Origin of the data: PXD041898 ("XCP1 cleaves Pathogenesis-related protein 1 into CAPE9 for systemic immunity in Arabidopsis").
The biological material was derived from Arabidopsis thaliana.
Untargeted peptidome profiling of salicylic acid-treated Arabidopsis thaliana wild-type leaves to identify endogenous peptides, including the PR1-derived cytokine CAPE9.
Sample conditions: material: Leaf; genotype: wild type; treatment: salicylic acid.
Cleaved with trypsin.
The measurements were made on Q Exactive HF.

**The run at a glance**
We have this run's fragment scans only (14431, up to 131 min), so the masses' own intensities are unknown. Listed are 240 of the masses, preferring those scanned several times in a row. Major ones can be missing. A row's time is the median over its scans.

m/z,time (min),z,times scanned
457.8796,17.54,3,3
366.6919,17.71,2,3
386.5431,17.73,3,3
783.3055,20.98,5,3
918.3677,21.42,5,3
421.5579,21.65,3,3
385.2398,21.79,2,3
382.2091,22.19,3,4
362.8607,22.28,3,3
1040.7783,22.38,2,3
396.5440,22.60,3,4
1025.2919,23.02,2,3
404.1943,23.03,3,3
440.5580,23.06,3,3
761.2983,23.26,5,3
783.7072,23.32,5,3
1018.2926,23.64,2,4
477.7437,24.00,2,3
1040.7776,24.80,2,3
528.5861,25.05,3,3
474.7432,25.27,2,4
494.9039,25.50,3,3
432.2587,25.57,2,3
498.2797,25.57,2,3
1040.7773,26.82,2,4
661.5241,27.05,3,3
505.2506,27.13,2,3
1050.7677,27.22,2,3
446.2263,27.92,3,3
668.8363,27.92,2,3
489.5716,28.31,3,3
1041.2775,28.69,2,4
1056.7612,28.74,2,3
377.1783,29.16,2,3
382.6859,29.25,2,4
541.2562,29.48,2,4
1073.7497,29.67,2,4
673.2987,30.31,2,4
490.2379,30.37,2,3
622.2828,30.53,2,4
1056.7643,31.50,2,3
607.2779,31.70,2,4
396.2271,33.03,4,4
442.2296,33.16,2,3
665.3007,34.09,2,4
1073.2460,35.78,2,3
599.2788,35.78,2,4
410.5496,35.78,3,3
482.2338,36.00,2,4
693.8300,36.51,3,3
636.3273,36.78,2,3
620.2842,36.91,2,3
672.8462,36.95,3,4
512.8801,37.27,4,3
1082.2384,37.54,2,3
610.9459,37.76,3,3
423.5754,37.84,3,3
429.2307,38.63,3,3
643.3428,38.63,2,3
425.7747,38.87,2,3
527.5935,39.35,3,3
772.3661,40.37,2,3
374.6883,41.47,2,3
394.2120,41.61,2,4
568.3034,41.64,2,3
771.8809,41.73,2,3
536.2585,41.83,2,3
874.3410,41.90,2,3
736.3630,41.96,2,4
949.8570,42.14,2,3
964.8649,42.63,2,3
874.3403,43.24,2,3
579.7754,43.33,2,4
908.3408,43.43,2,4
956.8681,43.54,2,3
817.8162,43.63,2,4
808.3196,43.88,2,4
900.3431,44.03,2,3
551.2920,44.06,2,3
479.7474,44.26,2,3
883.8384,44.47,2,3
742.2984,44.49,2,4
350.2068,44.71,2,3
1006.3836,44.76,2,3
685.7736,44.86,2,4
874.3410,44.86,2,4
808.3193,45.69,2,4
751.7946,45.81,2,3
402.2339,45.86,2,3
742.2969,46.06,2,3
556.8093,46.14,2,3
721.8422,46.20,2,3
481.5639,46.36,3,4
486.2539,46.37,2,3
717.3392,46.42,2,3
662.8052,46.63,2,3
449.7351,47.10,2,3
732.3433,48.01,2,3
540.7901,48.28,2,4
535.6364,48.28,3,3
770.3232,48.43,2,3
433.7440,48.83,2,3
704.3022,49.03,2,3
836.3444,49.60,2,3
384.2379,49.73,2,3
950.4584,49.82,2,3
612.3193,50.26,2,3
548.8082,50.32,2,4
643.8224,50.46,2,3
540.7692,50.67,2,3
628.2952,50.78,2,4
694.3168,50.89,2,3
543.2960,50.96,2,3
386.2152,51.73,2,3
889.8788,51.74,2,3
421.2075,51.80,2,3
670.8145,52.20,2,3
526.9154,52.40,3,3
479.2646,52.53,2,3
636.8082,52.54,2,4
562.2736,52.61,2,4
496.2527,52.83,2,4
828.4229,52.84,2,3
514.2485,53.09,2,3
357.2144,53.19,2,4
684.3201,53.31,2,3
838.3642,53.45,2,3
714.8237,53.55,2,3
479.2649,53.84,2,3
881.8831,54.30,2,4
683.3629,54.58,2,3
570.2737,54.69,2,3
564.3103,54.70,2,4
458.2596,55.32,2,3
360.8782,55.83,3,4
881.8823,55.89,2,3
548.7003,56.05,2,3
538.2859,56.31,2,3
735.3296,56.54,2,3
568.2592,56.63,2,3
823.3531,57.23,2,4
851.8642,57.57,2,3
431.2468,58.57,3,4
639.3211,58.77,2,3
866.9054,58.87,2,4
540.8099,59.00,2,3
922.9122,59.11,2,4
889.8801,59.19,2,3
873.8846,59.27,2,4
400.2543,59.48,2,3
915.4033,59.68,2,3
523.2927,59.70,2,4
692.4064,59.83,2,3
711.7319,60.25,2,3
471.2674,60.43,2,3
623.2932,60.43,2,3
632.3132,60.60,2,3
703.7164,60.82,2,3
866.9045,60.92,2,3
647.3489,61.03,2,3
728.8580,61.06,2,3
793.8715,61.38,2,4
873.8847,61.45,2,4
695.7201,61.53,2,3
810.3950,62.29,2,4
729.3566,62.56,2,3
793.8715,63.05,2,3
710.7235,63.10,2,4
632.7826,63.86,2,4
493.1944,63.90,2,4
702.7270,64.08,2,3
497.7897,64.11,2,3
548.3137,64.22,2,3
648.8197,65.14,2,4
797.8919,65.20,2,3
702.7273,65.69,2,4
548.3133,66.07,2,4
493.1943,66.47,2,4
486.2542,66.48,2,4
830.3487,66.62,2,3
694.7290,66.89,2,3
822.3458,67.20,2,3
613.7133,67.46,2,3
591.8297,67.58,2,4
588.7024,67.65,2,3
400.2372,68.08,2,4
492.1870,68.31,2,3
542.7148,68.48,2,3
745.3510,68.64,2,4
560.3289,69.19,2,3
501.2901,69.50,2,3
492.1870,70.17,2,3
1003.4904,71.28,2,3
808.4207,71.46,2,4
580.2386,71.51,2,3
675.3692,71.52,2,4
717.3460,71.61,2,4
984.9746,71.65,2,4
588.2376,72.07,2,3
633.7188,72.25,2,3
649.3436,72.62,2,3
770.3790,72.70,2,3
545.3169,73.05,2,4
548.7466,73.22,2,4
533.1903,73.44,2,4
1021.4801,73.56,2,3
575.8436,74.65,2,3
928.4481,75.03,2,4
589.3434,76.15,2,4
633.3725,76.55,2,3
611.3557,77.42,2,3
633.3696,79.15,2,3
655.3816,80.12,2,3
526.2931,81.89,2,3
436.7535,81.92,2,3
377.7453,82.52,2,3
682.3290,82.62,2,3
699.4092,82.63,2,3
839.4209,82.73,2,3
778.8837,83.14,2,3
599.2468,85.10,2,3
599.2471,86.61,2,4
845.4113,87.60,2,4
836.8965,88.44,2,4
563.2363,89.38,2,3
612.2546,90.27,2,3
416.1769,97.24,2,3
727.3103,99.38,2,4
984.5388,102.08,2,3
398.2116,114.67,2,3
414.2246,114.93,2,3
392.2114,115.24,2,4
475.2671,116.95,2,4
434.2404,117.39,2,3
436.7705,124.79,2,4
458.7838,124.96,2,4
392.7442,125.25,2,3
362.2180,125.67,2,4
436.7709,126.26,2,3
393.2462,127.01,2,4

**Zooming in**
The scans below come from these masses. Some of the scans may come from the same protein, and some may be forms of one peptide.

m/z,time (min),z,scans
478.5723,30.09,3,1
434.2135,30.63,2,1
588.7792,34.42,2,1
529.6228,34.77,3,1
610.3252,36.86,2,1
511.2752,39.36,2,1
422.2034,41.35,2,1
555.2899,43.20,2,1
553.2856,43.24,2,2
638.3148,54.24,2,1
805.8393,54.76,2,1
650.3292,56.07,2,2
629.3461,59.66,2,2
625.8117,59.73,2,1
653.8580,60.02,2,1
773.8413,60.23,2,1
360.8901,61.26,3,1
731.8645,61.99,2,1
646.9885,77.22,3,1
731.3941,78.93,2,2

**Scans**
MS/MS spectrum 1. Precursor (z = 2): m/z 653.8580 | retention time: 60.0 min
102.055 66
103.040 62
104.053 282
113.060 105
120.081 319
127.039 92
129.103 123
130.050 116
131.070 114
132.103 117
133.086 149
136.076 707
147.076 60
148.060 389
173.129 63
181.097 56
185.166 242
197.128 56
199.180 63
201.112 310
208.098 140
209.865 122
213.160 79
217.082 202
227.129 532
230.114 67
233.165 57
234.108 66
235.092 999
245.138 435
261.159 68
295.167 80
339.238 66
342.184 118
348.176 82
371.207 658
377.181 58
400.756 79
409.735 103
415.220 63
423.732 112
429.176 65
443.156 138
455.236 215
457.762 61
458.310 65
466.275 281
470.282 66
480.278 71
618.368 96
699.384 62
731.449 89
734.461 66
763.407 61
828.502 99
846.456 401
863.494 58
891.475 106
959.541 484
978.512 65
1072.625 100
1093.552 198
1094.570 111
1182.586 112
Peptide matches:
#1 MPIKTQFIISE (prob. 0.99)
Fragment annotation:
| m/z | ion |
|---|---|
| 102.055 | immonium E |
| 104.053 | immonium M |
| 120.081 | immonium F |
| 130.050 | y1-H2O+ |
| 148.060 | y1+ |
| 217.082 | y2-H2O+ |
| 235.092 | y2+ |
| 339.238 | int. PIK |
| 342.184 | b3+ |
| 348.176 | y3+ |
| 377.181 | int. TQF |
| 415.220 | b7-NH3++ |
| 423.732 | b7++ |
| 470.282 | b4+ |
| 480.278 | b8++ |
| 699.384 | b6+ |
| 846.456 | b7+ |
| 959.541 | b8+ |
| 1072.625 | b9+ |

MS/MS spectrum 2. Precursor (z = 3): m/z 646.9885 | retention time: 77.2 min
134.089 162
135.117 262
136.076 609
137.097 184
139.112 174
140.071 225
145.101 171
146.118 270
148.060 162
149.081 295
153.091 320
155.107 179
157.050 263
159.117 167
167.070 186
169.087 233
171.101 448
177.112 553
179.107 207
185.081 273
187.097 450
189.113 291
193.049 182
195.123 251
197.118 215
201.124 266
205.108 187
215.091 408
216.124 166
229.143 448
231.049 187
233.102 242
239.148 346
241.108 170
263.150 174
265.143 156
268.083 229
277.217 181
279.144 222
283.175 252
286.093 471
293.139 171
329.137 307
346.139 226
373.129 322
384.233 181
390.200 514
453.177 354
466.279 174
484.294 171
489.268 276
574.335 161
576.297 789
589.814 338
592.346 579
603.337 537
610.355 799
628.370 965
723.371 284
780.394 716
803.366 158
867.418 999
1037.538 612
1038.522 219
Peptide matches:
#1 IDTFYYVGLSGFSVGGEK (prob. 0.90)
Fragment annotation:
| m/z | ion |
|---|---|
| 136.076 | immonium Y |
| 201.124 | a2+ |
| 390.200 | y4+ |
| 489.268 | y5+ |
| 576.297 | y6+ |
| 723.371 | y7+ |
| 780.394 | y8+ |
| 803.366 | b6+ |
| 867.418 | y9+ |
| 1037.538 | y11+ |

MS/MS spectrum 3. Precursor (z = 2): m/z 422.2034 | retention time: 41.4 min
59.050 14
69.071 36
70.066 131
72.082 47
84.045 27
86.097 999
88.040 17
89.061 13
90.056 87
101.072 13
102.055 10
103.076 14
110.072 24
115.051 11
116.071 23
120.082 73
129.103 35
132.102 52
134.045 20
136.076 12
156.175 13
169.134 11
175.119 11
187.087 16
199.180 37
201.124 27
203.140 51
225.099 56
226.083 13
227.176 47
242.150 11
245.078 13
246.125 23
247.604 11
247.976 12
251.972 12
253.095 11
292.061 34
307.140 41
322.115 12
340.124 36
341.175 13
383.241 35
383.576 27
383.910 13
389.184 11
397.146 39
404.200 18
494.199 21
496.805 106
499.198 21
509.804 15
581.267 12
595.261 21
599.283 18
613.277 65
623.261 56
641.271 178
Peptide matches:
#1 SHDGPFIA (prob. 0.98)
Fragment annotation:
| m/z | ion |
|---|---|
| 70.066 | immonium P |
| 86.097 | immonium L/I |
| 88.040 | immonium D |
| 90.056 | y1+ |
| 110.072 | immonium H |
| 120.082 | immonium F |
| 203.140 | y2+ |
| 225.099 | b2+ |
| 247.604 | b5++ |
| 253.095 | int. HD |
| 322.115 | b3-H2O+ |
| 340.124 | b3+ |
| 397.146 | b4+ |
| 494.199 | b5+ |
| 613.277 | a6+ |
| 623.261 | b6-H2O+ |
| 641.271 | b6+ |

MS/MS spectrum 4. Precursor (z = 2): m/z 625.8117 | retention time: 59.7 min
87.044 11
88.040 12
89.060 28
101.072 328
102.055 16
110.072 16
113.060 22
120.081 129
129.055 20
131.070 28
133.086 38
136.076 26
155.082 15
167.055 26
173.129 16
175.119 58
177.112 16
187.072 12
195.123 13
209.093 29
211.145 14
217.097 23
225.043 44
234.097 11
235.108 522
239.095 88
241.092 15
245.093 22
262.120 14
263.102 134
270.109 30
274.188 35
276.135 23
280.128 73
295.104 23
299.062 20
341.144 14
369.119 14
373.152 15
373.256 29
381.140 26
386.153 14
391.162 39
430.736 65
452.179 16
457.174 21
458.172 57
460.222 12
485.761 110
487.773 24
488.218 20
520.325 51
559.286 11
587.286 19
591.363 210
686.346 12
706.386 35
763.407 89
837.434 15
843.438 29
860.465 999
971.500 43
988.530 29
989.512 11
Peptide matches:
#1 DFQPGDAFVVR (prob. 0.99)
Fragment annotation:
| m/z | ion |
|---|---|
| 88.040 | a1+ |
| 101.072 | immonium Q |
| 120.081 | immonium F |
| 155.082 | int. PG |
| 175.119 | y1+ |
| 187.072 | int. DA |
| 235.108 | a2+ |
| 245.093 | b2-H2O+ |
| 263.102 | b2+ |
| 270.109 | int. PGD |
| 274.188 | y2+ |
| 276.135 | int. FQ |
| 341.144 | int. PGDA |
| 373.152 | b3-H2O+ |
| 373.256 | y3+ |
| 391.162 | b3+ |
| 430.736 | y8++ |
| 460.222 | a4+ |
| 485.761 | y9-H2O++ |
| 488.218 | b4+ |
| 520.325 | y4+ |
| 587.286 | int. PGDAFV |
| 591.363 | y5+ |
| 706.386 | y6+ |
| 763.407 | y7+ |
| 843.438 | y8-NH3+ |
| 860.465 | y8+ |
| 971.500 | y9-NH3+ |
| 988.530 | y9+ |

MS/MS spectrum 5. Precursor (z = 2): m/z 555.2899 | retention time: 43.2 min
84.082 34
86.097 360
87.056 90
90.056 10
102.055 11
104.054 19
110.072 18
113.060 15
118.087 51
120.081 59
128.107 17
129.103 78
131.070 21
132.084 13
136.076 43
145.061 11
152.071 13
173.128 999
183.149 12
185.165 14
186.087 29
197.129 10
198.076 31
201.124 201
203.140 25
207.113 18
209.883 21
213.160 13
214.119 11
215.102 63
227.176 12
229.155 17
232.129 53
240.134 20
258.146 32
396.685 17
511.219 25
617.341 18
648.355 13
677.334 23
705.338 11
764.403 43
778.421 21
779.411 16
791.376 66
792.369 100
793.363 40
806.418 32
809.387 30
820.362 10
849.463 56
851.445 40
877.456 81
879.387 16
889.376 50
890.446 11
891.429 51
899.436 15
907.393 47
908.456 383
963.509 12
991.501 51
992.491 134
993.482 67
Peptide matches:
#1 SLGSFRSAANV at M+1 (prob. 0.90)
Fragment annotation:
| m/z | ion |
|---|---|
| 86.097 | immonium L/I |
| 87.056 | immonium N |
| 118.087 | y1+ |
| 120.081 | immonium F |
| 145.061 | int. GS |
| 173.128 | a2+ |
| 186.087 | int. AN |
| 201.124 | b2+ |
| 214.119 | y2-H2O+ |
| 215.102 | y2-NH3+ |
| 232.129 | y2+ |
| 240.134 | b3-H2O+ |
| 258.146 | b3+ |
| 617.341 | y6+ |
| 648.355 | b6+ |
| 764.403 | y7+ |
| 778.421 | a8+ |
| 806.418 | b8+ |
| 849.463 | a9+ |
| 851.445 | y8+ |
| 877.456 | b9+ |
| 890.446 | y9-H2O+ |
| 891.429 | y9-NH3+ |
| 908.456 | y9+ |
| 963.509 | a10+ |
| 991.501 | b10+ |

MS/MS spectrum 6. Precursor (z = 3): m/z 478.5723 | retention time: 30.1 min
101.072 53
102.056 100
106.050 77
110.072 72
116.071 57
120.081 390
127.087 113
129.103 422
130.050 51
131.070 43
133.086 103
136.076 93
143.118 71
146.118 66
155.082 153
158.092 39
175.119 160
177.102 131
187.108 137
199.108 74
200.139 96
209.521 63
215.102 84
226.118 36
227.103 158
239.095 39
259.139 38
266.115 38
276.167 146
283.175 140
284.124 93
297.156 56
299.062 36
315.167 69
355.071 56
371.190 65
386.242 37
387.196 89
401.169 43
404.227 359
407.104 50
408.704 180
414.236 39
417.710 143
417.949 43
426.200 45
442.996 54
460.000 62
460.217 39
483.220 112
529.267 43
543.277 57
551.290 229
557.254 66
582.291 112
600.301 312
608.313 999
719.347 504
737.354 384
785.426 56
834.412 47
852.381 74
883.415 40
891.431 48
Peptide matches:
#1 AKDVEGPEGFQTR (prob. 0.99)
Fragment annotation:
| m/z | ion |
|---|---|
| 101.072 | immonium Q |
| 102.056 | immonium E |
| 120.081 | immonium F |
| 127.087 | int. GP-CO |
| 155.082 | int. GP |
| 158.092 | y1-NH3+ |
| 175.119 | y1+ |
| 187.108 | int. DV-CO |
| 199.108 | b4-NH3++ |
| 200.139 | b2+ |
| 215.102 | int. DV |
| 227.103 | int. PE |
| 259.139 | y2-NH3+ |
| 266.115 | int. EGP-H2O |
| 276.167 | y2+ |
| 284.124 | int. EGP |
| 297.156 | b3-H2O+ |
| 315.167 | b3+ |
| 386.242 | a4+ |
| 387.196 | y3-NH3+ |
| 401.169 | int. DVEG |
| 404.227 | y3+ |
| 408.704 | y7-H2O++ |
| 414.236 | b4+ |
| 417.710 | y7++ |
| 543.277 | b5+ |
| 551.290 | y4+ |
| 582.291 | b6-H2O+ |
| 600.301 | b6+ |
| 608.313 | y5+ |
| 719.347 | y6-H2O+ |
| 737.354 | y6+ |
| 834.412 | y7+ |
| 883.415 | b9+ |
| 891.431 | y8+ |

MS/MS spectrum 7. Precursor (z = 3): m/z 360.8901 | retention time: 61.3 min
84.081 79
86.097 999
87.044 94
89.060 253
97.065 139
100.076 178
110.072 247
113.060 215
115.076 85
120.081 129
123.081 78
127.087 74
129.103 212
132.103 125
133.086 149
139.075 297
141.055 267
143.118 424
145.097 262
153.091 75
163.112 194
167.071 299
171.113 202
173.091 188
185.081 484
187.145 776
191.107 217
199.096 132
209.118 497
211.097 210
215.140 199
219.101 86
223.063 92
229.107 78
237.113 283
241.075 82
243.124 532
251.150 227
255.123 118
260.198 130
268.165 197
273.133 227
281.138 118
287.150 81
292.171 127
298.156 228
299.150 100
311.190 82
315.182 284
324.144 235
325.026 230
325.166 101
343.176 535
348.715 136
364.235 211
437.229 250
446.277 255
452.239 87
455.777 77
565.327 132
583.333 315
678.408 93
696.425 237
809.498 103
Peptide matches:
#1 VATILHWKL (prob. 0.99)
Fragment annotation:
| m/z | ion |
|---|---|
| 84.081 | immonium K-NH3 |
| 86.097 | immonium L/I |
| 110.072 | immonium H |
| 132.103 | y1+ |
| 143.118 | a2+ |
| 171.113 | b2+ |
| 260.198 | y2+ |
| 292.171 | y4++ |
| 348.715 | y5++ |
| 364.235 | int. ILH |
| 437.229 | int. LHW |
| 446.277 | y3+ |
| 452.239 | int. HWK |
| 455.777 | y7++ |
| 565.327 | y4-H2O+ |
| 583.333 | y4+ |
| 696.425 | y5+ |
| 809.498 | y6+ |

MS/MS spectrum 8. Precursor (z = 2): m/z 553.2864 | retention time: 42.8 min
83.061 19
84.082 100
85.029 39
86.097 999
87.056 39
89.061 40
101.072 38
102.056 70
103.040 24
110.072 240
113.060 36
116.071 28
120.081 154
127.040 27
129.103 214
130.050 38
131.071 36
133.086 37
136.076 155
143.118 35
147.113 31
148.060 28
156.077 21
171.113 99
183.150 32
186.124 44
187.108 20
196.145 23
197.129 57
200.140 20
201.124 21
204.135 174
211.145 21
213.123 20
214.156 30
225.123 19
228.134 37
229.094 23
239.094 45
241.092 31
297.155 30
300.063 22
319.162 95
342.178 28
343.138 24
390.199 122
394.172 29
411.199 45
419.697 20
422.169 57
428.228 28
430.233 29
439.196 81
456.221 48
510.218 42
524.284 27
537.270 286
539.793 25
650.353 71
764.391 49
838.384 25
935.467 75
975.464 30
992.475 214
Peptide matches:
#1 IGGNNIFADGK (prob. 0.99)
Fragment annotation:
| m/z | ion |
|---|---|
| 84.082 | immonium K-NH3 |
| 86.097 | immonium L/I |
| 87.056 | immonium N |
| 120.081 | immonium F |
| 129.103 | y1-H2O+ |
| 143.118 | a2+ |
| 147.113 | y1+ |
| 171.113 | b2+ |
| 186.124 | y2-H2O+ |
| 187.108 | y2-NH3+ |
| 200.140 | a3+ |
| 204.135 | y2+ |
| 228.134 | b3+ |
| 229.094 | int. NN |
| 319.162 | y3+ |
| 342.178 | b4+ |
| 343.138 | int. GGNN |
| 390.199 | y4+ |
| 428.228 | a5+ |
| 439.196 | b5-NH3+ |
| 456.221 | b5+ |
| 537.270 | y5+ |
| 650.353 | y6+ |
| 764.391 | y7+ |
| 935.467 | y9+ |
| 975.464 | y10-NH3+ |
| 992.475 | y10+ |

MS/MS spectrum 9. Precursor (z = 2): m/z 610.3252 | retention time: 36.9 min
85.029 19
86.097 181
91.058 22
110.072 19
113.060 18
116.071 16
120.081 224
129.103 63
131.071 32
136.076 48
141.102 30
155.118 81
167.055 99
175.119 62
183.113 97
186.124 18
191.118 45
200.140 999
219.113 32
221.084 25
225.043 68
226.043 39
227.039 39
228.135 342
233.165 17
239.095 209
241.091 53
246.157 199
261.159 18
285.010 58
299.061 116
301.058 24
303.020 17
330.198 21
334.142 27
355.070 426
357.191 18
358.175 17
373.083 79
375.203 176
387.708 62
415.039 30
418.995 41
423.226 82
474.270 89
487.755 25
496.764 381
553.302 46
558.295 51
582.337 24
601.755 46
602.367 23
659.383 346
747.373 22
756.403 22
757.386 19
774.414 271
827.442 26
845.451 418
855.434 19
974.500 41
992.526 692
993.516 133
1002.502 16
Peptide matches:
#1 NIFADGKVEAR (prob. 0.99)
Fragment annotation:
| m/z | ion |
|---|---|
| 86.097 | immonium L/I |
| 120.081 | immonium F |
| 175.119 | y1+ |
| 186.124 | int. GK |
| 191.118 | int. FA-CO |
| 200.140 | a2+ |
| 219.113 | int. FA |
| 228.135 | b2+ |
| 233.165 | int. IF-CO |
| 246.157 | y2+ |
| 261.159 | int. IF |
| 330.198 | y6++ |
| 334.142 | int. FAD |
| 357.191 | b3-H2O+ |
| 358.175 | b3-NH3+ |
| 375.203 | b3+ |
| 387.708 | y7++ |
| 423.226 | b8++ |
| 474.270 | y4+ |
| 487.755 | b9++ |
| 496.764 | y9++ |
| 553.302 | y10++ |
| 602.367 | y5+ |
| 659.383 | y6+ |
| 756.403 | y7-H2O+ |
| 757.386 | y7-NH3+ |
| 774.414 | y7+ |
| 827.442 | b8-H2O+ |
| 845.451 | b8+ |
| 974.500 | b9+ |
| 992.526 | y9+ |

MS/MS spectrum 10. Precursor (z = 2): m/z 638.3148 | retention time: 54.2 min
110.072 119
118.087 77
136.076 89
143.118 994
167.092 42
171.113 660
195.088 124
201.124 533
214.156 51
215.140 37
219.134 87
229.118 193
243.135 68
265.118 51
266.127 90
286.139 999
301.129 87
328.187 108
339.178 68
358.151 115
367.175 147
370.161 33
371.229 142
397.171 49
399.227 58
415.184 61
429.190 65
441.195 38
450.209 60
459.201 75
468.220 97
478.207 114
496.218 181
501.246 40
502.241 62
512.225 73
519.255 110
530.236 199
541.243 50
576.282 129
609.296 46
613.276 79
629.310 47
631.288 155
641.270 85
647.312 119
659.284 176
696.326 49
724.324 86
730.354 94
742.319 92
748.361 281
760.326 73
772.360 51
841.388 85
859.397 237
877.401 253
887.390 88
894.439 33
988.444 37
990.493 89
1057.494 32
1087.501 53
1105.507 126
Peptide matches:
#1 GLDIETAGHYTV (prob. 0.99)
Fragment annotation:
| m/z | ion |
|---|---|
| 110.072 | immonium H |
| 118.087 | y1+ |
| 136.076 | immonium Y |
| 143.118 | a2+ |
| 167.092 | int. GH-CO |
| 171.113 | b2+ |
| 195.088 | int. GH |
| 201.124 | y2-H2O+ |
| 215.140 | int. IE-CO |
| 219.134 | y2+ |
| 229.118 | int. LD |
| 243.135 | int. IE |
| 265.118 | int. YT |
| 266.127 | int. AGH |
| 286.139 | b3+ |
| 301.129 | int. HY |
| 358.151 | int. GHY |
| 367.175 | int. TAGH |
| 371.229 | a4+ |
| 399.227 | b4+ |
| 429.190 | int. AGHY |
| 459.201 | int. GHYT |
| 501.246 | y4-H2O+ |
| 519.255 | y4+ |
| 576.282 | y5+ |
| 629.310 | b6+ |
| 647.312 | y6+ |
| 730.354 | y7-H2O+ |
| 748.361 | y7+ |
| 859.397 | y8-H2O+ |
| 877.401 | y8+ |
| 894.439 | b9+ |
| 990.493 | y9+ |
| 1057.494 | b10+ |
| 1087.501 | y10-H2O+ |
| 1105.507 | y10+ |

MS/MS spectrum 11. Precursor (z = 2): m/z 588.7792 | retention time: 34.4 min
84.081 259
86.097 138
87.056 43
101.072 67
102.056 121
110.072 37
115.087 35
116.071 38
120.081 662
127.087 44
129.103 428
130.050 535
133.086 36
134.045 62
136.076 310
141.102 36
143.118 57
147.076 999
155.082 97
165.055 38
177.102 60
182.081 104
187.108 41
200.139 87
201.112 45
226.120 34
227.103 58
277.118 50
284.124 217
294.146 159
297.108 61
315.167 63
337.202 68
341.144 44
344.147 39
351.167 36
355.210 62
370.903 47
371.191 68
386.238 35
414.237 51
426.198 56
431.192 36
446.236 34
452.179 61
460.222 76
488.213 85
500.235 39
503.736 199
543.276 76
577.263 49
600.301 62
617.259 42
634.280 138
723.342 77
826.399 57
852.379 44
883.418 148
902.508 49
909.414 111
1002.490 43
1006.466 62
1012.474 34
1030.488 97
Relative to scan 6, the neutral mass is about 257.15 Da lighter. Recurring here: scan 6's b2+, b3+, b4+, b5+, b6+ and b9+. Shifted by that mass: that scan's y3+ to 147.076 (y1+ here), y4+ to 294.146 (y2+ here), y5+ to 351.167 (y3+ here), y7+ to 577.263 (y5+ here), y8+ to 634.280 (y6+ here).
Peptide matches:
#1 AKDVEGPEGFQ (prob. 0.99)
Fragment annotation:
| m/z | ion |
|---|---|
| 84.081 | immonium K-NH3 |
| 101.072 | immonium Q |
| 102.056 | immonium E |
| 120.081 | immonium F |
| 127.087 | int. GP-CO |
| 130.050 | y1-NH3+ |
| 147.076 | y1+ |
| 155.082 | int. GP |
| 200.139 | b2+ |
| 227.103 | int. PE |
| 277.118 | y2-NH3+ |
| 284.124 | int. EGP |
| 294.146 | y2+ |
| 315.167 | b3+ |
| 341.144 | int. GPEG |
| 344.147 | int. DVE |
| 351.167 | y3+ |
| 386.238 | a4+ |
| 414.237 | b4+ |
| 431.192 | int. PEGF |
| 543.276 | b5+ |
| 577.263 | y5+ |
| 600.301 | b6+ |
| 617.259 | y6-NH3+ |
| 634.280 | y6+ |
| 826.399 | b8+ |
| 883.418 | b9+ |
| 1002.490 | a10+ |
| 1012.474 | b10-H2O+ |
| 1030.488 | b10+ |

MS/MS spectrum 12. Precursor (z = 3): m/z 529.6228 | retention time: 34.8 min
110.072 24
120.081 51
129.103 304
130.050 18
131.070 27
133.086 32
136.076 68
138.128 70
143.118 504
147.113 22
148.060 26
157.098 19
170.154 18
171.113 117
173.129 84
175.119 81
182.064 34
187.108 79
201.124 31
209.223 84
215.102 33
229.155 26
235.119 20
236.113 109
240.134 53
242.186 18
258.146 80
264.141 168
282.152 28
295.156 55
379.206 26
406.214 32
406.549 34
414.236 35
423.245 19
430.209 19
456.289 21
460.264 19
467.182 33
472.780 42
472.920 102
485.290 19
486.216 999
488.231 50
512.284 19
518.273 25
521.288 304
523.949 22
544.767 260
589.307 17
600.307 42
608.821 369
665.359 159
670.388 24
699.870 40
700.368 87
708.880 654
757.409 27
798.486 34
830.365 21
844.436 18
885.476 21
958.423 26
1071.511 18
Peptide matches:
#1 GISLKLQEEERER (prob. 0.99)
Fragment annotation:
| m/z | ion |
|---|---|
| 143.118 | a2+ |
| 171.113 | b2+ |
| 173.129 | int. IS-CO |
| 175.119 | y1+ |
| 201.124 | int. IS |
| 240.134 | b3-H2O+ |
| 242.186 | int. LK |
| 258.146 | b3+ |
| 295.156 | y4++ |
| 460.264 | y3+ |
| 472.920 | y11+++ |
| 488.231 | y7++ |
| 523.949 | p-NH3+++ |
| 544.767 | y8++ |
| 589.307 | y4+ |
| 600.307 | y9-NH3++ |
| 608.821 | y9++ |
| 665.359 | y10++ |
| 699.870 | y11-H2O++ |
| 700.368 | y11-NH3++ |
| 708.880 | y11++ |
| 830.365 | y6-NH3+ |
| 958.423 | y7-NH3+ |
| 1071.511 | y8-NH3+ |

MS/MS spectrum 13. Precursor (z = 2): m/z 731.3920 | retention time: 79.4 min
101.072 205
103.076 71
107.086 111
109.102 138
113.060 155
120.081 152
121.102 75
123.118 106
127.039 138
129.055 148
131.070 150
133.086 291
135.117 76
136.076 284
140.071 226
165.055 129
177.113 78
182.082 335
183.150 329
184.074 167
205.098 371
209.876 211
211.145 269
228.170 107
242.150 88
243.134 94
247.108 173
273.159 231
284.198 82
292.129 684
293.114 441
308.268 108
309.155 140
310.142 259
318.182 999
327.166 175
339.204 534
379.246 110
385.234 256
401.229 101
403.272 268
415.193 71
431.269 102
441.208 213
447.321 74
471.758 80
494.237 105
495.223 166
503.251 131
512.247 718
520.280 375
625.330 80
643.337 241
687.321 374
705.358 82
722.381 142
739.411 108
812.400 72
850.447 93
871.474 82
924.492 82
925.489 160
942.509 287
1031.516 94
Peptide matches:
#1 FGLLPTQNAPLQY (prob. 0.99)
Fragment annotation:
| m/z | ion |
|---|---|
| 101.072 | immonium Q |
| 120.081 | immonium F |
| 136.076 | immonium Y |
| 182.082 | y1+ |
| 205.098 | b2+ |
| 284.198 | int. GLL |
| 292.129 | y2-H2O+ |
| 293.114 | y2-NH3+ |
| 309.155 | int. PTQ-H2O |
| 310.142 | y2+ |
| 318.182 | b3+ |
| 327.166 | int. PTQ |
| 339.204 | int. PLQ |
| 403.272 | a4+ |
| 415.193 | int. TQNA |
| 431.269 | b4+ |
| 441.208 | int. PTQN |
| 503.251 | y4-NH3+ |
| 512.247 | int. PTQNA |
| 520.280 | y4+ |
| 705.358 | y6+ |
| 722.381 | p-H2O++ |
| 739.411 | b7-H2O+ |
| 871.474 | b8+ |
| 924.492 | b9-H2O+ |
| 925.489 | b9-NH3+ |
| 942.509 | b9+ |
| 1031.516 | y9+ |

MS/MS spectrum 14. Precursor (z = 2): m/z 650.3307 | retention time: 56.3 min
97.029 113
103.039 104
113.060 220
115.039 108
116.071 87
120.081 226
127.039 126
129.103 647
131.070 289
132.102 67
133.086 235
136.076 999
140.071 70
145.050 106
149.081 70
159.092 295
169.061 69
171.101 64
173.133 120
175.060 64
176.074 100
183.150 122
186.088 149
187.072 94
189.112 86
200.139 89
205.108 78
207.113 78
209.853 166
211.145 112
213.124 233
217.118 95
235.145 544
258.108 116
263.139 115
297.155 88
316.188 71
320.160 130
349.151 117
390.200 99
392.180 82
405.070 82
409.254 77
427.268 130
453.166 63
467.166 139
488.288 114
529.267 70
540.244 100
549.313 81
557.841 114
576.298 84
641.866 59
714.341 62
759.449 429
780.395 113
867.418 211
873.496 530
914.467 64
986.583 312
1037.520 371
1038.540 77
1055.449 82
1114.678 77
Relative to scan 2, this peptide measures about 639.30 Da lighter. Recurring here: scan 2's y4+, y6+, y8+, y9+ and y11+.
Peptide matches:
#1 YVGLSGFSVGGEK (prob. 0.80)
Fragment annotation:
| m/z | ion |
|---|---|
| 120.081 | immonium F |
| 129.103 | y1-H2O+ |
| 136.076 | immonium Y |
| 235.145 | a2+ |
| 263.139 | b2+ |
| 320.160 | b3+ |
| 390.200 | y4+ |
| 576.298 | y6+ |
| 780.395 | y8+ |
| 867.418 | y9+ |
| 1037.520 | y11+ |

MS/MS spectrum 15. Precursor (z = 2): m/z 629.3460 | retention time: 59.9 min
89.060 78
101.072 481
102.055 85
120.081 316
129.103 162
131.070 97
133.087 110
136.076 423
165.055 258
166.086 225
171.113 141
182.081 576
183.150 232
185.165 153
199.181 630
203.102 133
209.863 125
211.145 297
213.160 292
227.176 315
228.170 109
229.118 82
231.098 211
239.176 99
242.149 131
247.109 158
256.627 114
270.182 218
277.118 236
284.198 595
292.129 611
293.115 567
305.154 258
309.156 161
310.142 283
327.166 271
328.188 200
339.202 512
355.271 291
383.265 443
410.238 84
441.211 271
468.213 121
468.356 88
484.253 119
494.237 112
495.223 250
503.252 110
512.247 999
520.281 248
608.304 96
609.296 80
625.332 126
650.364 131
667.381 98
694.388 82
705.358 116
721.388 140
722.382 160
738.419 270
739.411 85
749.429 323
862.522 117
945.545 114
Compared with scan 13, this peptide measures about 204.09 Da lighter. Shared peaks include scan 13's y1+, y2+, y4+ and y6+. Moved by the same mass: scan 13's b4+ to 227.176 (b2+ here), b8+ to 667.381 (b6+ here), b9+ to 738.419 (b7+ here).
Peptide matches:
#1 LLPTQNAPLQY (prob. 0.99)
Fragment annotation:
| m/z | ion |
|---|---|
| 101.072 | immonium Q |
| 136.076 | immonium Y |
| 182.081 | y1+ |
| 199.181 | a2+ |
| 227.176 | b2+ |
| 292.129 | y2-H2O+ |
| 293.115 | y2-NH3+ |
| 309.156 | int. PTQ-H2O |
| 310.142 | y2+ |
| 327.166 | int. PTQ |
| 339.202 | int. PLQ |
| 441.211 | int. PTQN |
| 503.252 | y4-NH3+ |
| 512.247 | int. PTQNA |
| 520.281 | y4+ |
| 667.381 | b6+ |
| 705.358 | y6+ |
| 721.388 | b7-NH3+ |
| 738.419 | b7+ |

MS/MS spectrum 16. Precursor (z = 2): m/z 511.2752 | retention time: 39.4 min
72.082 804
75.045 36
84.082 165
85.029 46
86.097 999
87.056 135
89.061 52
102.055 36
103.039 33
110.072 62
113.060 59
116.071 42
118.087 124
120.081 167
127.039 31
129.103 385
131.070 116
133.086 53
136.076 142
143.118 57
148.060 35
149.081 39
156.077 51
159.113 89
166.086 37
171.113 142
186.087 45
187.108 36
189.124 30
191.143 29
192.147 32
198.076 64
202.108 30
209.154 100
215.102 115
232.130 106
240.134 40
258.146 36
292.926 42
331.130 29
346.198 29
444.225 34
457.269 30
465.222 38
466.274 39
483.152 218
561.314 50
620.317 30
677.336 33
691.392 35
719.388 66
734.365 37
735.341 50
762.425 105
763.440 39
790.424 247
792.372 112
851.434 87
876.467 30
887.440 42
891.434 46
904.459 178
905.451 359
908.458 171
Peptide matches:
#1 LGSFRSAANV (prob. 0.99)
Fragment annotation:
| m/z | ion |
|---|---|
| 72.082 | immonium V |
| 86.097 | immonium L/I |
| 87.056 | immonium N |
| 118.087 | y1+ |
| 120.081 | immonium F |
| 143.118 | a2+ |
| 171.113 | b2+ |
| 186.087 | int. AN |
| 215.102 | y2-NH3+ |
| 232.130 | y2+ |
| 240.134 | b3-H2O+ |
| 258.146 | b3+ |
| 444.225 | b9-NH3++ |
| 561.314 | b5+ |
| 691.392 | a7+ |
| 719.388 | b7+ |
| 762.425 | a8+ |
| 790.424 | b8+ |
| 851.434 | y8+ |
| 876.467 | a9+ |
| 887.440 | b9-NH3+ |
| 891.434 | y9-NH3+ |
| 904.459 | b9+ |
| 908.458 | y9+ |

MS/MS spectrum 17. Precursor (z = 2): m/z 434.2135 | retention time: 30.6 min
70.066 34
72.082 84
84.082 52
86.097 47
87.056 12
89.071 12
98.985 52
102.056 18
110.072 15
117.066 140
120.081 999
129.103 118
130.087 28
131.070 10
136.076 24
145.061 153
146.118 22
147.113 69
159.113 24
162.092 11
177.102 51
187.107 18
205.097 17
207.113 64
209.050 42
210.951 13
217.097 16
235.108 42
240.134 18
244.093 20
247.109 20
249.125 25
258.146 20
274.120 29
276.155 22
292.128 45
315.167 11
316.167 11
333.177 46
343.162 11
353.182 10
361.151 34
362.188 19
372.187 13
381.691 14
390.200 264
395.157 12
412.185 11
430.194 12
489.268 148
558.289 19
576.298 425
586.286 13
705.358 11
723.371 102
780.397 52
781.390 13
Against scan 2, this peptide measures about 1071.53 Da lighter. Shared peaks include that scan's y4+, y5+, y6+, y7+ and y8+.
Peptide matches:
#1 SGFSVGGEK (prob. 0.99)
Fragment annotation:
| m/z | ion |
|---|---|
| 72.082 | immonium V |
| 84.082 | immonium K-NH3 |
| 102.056 | immonium E |
| 117.066 | a2+ |
| 120.081 | immonium F |
| 129.103 | y1-H2O+ |
| 130.087 | y1-NH3+ |
| 145.061 | b2+ |
| 147.113 | y1+ |
| 159.113 | int. SV-CO |
| 177.102 | int. GF-CO |
| 187.107 | int. SV |
| 205.097 | int. GF |
| 207.113 | int. FS-CO |
| 217.097 | int. FS-H2O |
| 235.108 | int. FS |
| 244.093 | int. GGE |
| 258.146 | y2-H2O+ |
| 274.120 | b3-H2O+ |
| 276.155 | y2+ |
| 292.128 | b3+ |
| 315.167 | y3-H2O+ |
| 333.177 | y3+ |
| 343.162 | int. VGGE |
| 353.182 | y7-H2O++ |
| 361.151 | b4-H2O+ |
| 362.188 | y7++ |
| 372.187 | y4-H2O+ |
| 381.691 | y8-H2O++ |
| 390.200 | y4+ |
| 489.268 | y5+ |
| 558.289 | y6-H2O+ |
| 576.298 | y6+ |
| 705.358 | y7-H2O+ |
| 723.371 | y7+ |
| 780.397 | y8+ |

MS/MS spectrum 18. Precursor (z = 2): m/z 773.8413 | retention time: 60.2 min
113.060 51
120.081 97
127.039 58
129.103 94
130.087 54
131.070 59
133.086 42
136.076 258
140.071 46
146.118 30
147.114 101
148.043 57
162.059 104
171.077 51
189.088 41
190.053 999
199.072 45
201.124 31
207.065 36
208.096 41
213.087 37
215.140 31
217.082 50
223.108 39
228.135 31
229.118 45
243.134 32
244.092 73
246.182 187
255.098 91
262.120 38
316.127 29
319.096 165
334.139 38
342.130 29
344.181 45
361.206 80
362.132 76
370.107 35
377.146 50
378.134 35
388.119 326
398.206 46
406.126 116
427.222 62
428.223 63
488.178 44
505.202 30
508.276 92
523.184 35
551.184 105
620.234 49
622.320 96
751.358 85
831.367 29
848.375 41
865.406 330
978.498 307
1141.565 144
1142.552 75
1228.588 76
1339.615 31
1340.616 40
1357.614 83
Peptide matches:
#1 (+42.01)-M(+15.99)ESYLNENFDVK (prob. 0.99)
Fragment annotation:
| m/z | ion |
|---|---|
| 120.081 | immonium F |
| 129.103 | y1-H2O+ |
| 130.087 | y1-NH3+ |
| 136.076 | immonium Y |
| 147.114 | y1+ |
| 162.059 | a1+ |
| 189.088 | int. ES-CO |
| 190.053 | b1+ |
| 199.072 | int. ES-H2O |
| 217.082 | int. ES |
| 228.135 | int. LN |
| 244.092 | int. NE |
| 246.182 | y2+ |
| 255.098 | b2-CH4SO+ |
| 262.120 | int. NF |
| 319.096 | b2+ |
| 342.130 | b3-CH4SO+ |
| 344.181 | y3-NH3+ |
| 361.206 | y3+ |
| 377.146 | int. NFD |
| 378.134 | a3+ |
| 388.119 | b3-H2O+ |
| 406.126 | b3+ |
| 505.202 | int. NENF |
| 508.276 | y4+ |
| 551.184 | b4-H2O+ |
| 622.320 | y5+ |
| 751.358 | y6+ |
| 848.375 | y7-NH3+ |
| 865.406 | y7+ |
| 978.498 | y8+ |
| 1141.565 | y9+ |
| 1228.588 | y10+ |
| 1339.615 | y11-H2O+ |
| 1340.616 | y11-NH3+ |
| 1357.614 | y11+ |

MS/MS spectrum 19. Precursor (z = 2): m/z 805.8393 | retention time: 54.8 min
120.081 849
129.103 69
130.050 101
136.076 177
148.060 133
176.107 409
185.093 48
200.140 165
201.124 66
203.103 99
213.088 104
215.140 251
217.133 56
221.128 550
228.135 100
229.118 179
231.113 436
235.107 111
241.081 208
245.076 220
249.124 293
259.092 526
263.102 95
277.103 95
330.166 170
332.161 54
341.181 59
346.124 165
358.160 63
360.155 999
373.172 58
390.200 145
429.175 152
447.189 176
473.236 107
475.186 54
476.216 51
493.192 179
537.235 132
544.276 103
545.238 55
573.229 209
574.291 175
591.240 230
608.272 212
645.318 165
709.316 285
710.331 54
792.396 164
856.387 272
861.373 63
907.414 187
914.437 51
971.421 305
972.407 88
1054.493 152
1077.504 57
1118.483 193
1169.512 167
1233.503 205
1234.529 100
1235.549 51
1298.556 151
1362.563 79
Peptide matches:
#1 FTEDFDFTAM(+15.99)NEK (prob. 0.99)
Fragment annotation:
| m/z | ion |
|---|---|
| 120.081 | immonium F |
| 129.103 | y1-H2O+ |
| 221.128 | a2+ |
| 231.113 | b2-H2O+ |
| 235.107 | int. DF-CO |
| 245.076 | int. ED |
| 249.124 | b2+ |
| 263.102 | int. DF |
| 346.124 | int. TED |
| 360.155 | b3-H2O+ |
| 373.172 | y3-NH3+ |
| 390.200 | y3+ |
| 473.236 | y4-CH4SO+ |
| 475.186 | b4-H2O+ |
| 493.192 | b4+ |
| 537.235 | y4+ |
| 544.276 | y5-CH4SO+ |
| 591.240 | y5-NH3+ |
| 608.272 | y5+ |
| 645.318 | y6-CH4SO+ |
| 709.316 | y6+ |
| 792.396 | y7-CH4SO+ |
| 856.387 | y7+ |
| 907.414 | y8-CH4SO+ |
| 971.421 | y8+ |
| 1118.483 | y9+ |
| 1169.512 | y10-CH4SO+ |
| 1233.503 | y10+ |
| 1298.556 | y11-CH4SO+ |
| 1362.563 | y11+ |

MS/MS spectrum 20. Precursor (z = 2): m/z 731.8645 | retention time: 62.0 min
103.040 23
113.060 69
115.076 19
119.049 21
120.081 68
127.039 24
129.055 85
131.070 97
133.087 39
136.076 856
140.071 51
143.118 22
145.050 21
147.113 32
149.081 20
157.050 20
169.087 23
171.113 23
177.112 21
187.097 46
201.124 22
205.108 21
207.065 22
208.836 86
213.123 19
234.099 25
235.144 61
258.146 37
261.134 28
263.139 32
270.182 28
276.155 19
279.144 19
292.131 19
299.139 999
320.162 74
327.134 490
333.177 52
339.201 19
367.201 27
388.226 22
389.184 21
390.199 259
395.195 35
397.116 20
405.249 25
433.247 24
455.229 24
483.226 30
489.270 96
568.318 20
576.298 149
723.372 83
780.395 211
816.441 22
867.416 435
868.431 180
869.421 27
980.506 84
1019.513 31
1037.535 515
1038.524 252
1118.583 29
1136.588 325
Relative to scan 2, this peptide measures about 476.23 Da lighter. Recurring here: scan 2's y4+, y5+, y6+, y7+, y8+, y9+ and y11+. Shifted by that mass: that scan's b6+ to 327.134 (b2+ here).
Peptide matches:
#1 YYVGLSGFSVGGEK (prob. 0.99)
Fragment annotation:
| m/z | ion |
|---|---|
| 120.081 | immonium F |
| 136.076 | immonium Y |
| 143.118 | int. GL-CO |
| 147.113 | y1+ |
| 171.113 | int. GL |
| 201.124 | int. LS |
| 235.144 | int. YV-CO |
| 258.146 | y2-H2O+ |
| 263.139 | int. YV |
| 270.182 | int. VGL |
| 276.155 | y2+ |
| 292.131 | int. SGF |
| 299.139 | a2+ |
| 320.162 | int. YVG |
| 327.134 | b2+ |
| 333.177 | y3+ |
| 390.199 | y4+ |
| 433.247 | int. YVGL |
| 455.229 | a4+ |
| 483.226 | b4+ |
| 489.270 | y5+ |
| 576.298 | y6+ |
| 723.372 | y7+ |
| 780.395 | y8+ |
| 867.416 | y9+ |
| 869.421 | b8-H2O+ |
| 980.506 | y10+ |
| 1019.513 | y11-H2O+ |
| 1037.535 | y11+ |
| 1118.583 | y12-H2O+ |
| 1136.588 | y12+ |

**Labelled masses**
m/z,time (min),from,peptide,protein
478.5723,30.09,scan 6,AKDVEGPEGFQTR,PIP2-2
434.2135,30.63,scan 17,SGFSVGGEK,ASPG1
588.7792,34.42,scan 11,AKDVEGPEGFQ,PIP2-2
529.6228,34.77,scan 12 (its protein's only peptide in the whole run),GISLKLQEEERER,RPS17A (or a close relative) (rests on one peptide)
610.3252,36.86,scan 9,NIFADGKVEAR,N-lysine methyltransferase (F4IA48)
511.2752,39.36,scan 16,LGSFRSAANV,PIP2-2 (or a close relative)
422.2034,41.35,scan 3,SHDGPFIA,DHAR1
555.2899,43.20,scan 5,SLGSFRSAANV at M+1,PIP2-2 (or a close relative)
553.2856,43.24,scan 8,IGGNNIFADGK,N-lysine methyltransferase (F4IA48)
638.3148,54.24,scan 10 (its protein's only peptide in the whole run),GLDIETAGHYTV,AHA3 (rests on one peptide)
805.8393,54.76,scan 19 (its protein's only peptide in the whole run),FTEDFDFTAM(+15.99)NEK,DCP5 (rests on one peptide)
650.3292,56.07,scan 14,YVGLSGFSVGGEK (uncertain),"ASPG1, if the peptide is right"
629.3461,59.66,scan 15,LLPTQNAPLQY,At2g20490
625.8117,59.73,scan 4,DFQPGDAFVVR,BCA1
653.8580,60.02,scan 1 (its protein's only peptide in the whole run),MPIKTQFIISE,rpl16 (rests on one peptide)
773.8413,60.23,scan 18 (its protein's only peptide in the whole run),(+42.01)-M(+15.99)ESYLNENFDVK,ACA2 (rests on one peptide)
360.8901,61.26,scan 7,VATILHWKL,BCA1
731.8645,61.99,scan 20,YYVGLSGFSVGGEK,ASPG1
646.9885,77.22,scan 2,IDTFYYVGLSGFSVGGEK,ASPG1
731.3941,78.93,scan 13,FGLLPTQNAPLQY,At2g20490

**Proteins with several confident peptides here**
- Scans 2, 17 and 20: 3 peptides of Protein ASPARTIC PROTEASE IN GUARD CELL 1 (ASPG1, Q9LS40). These scans cover residues 341-358 of its 500 residues. Scan 14 may belong here too.
- Scans 4 and 7: 2 peptides of Beta carbonic anhydrase 1, chloroplastic (BCA1, P27140). These scans cover residues 179-189 and 339-347 of its 347 residues.
- Scans 5, 6, 11 and 16: 4 peptides of Aquaporin PIP2-2 (PIP2-2, P43287). These scans cover residues 2-14 and 275-285 of its 285 residues. 2 of the peptides could also come from a close relative.
- Scans 8 and 9: 2 peptides of N-lysine methyltransferase (At1g78150, F4IA48). These scans cover residues 270-284 of its 303 residues.
- Scans 13 and 15: 2 peptides of H/ACA ribonucleoprotein complex subunit 3-like protein (At2g20490, Q93XX8). These scans cover residues 52-64 of its 64 residues.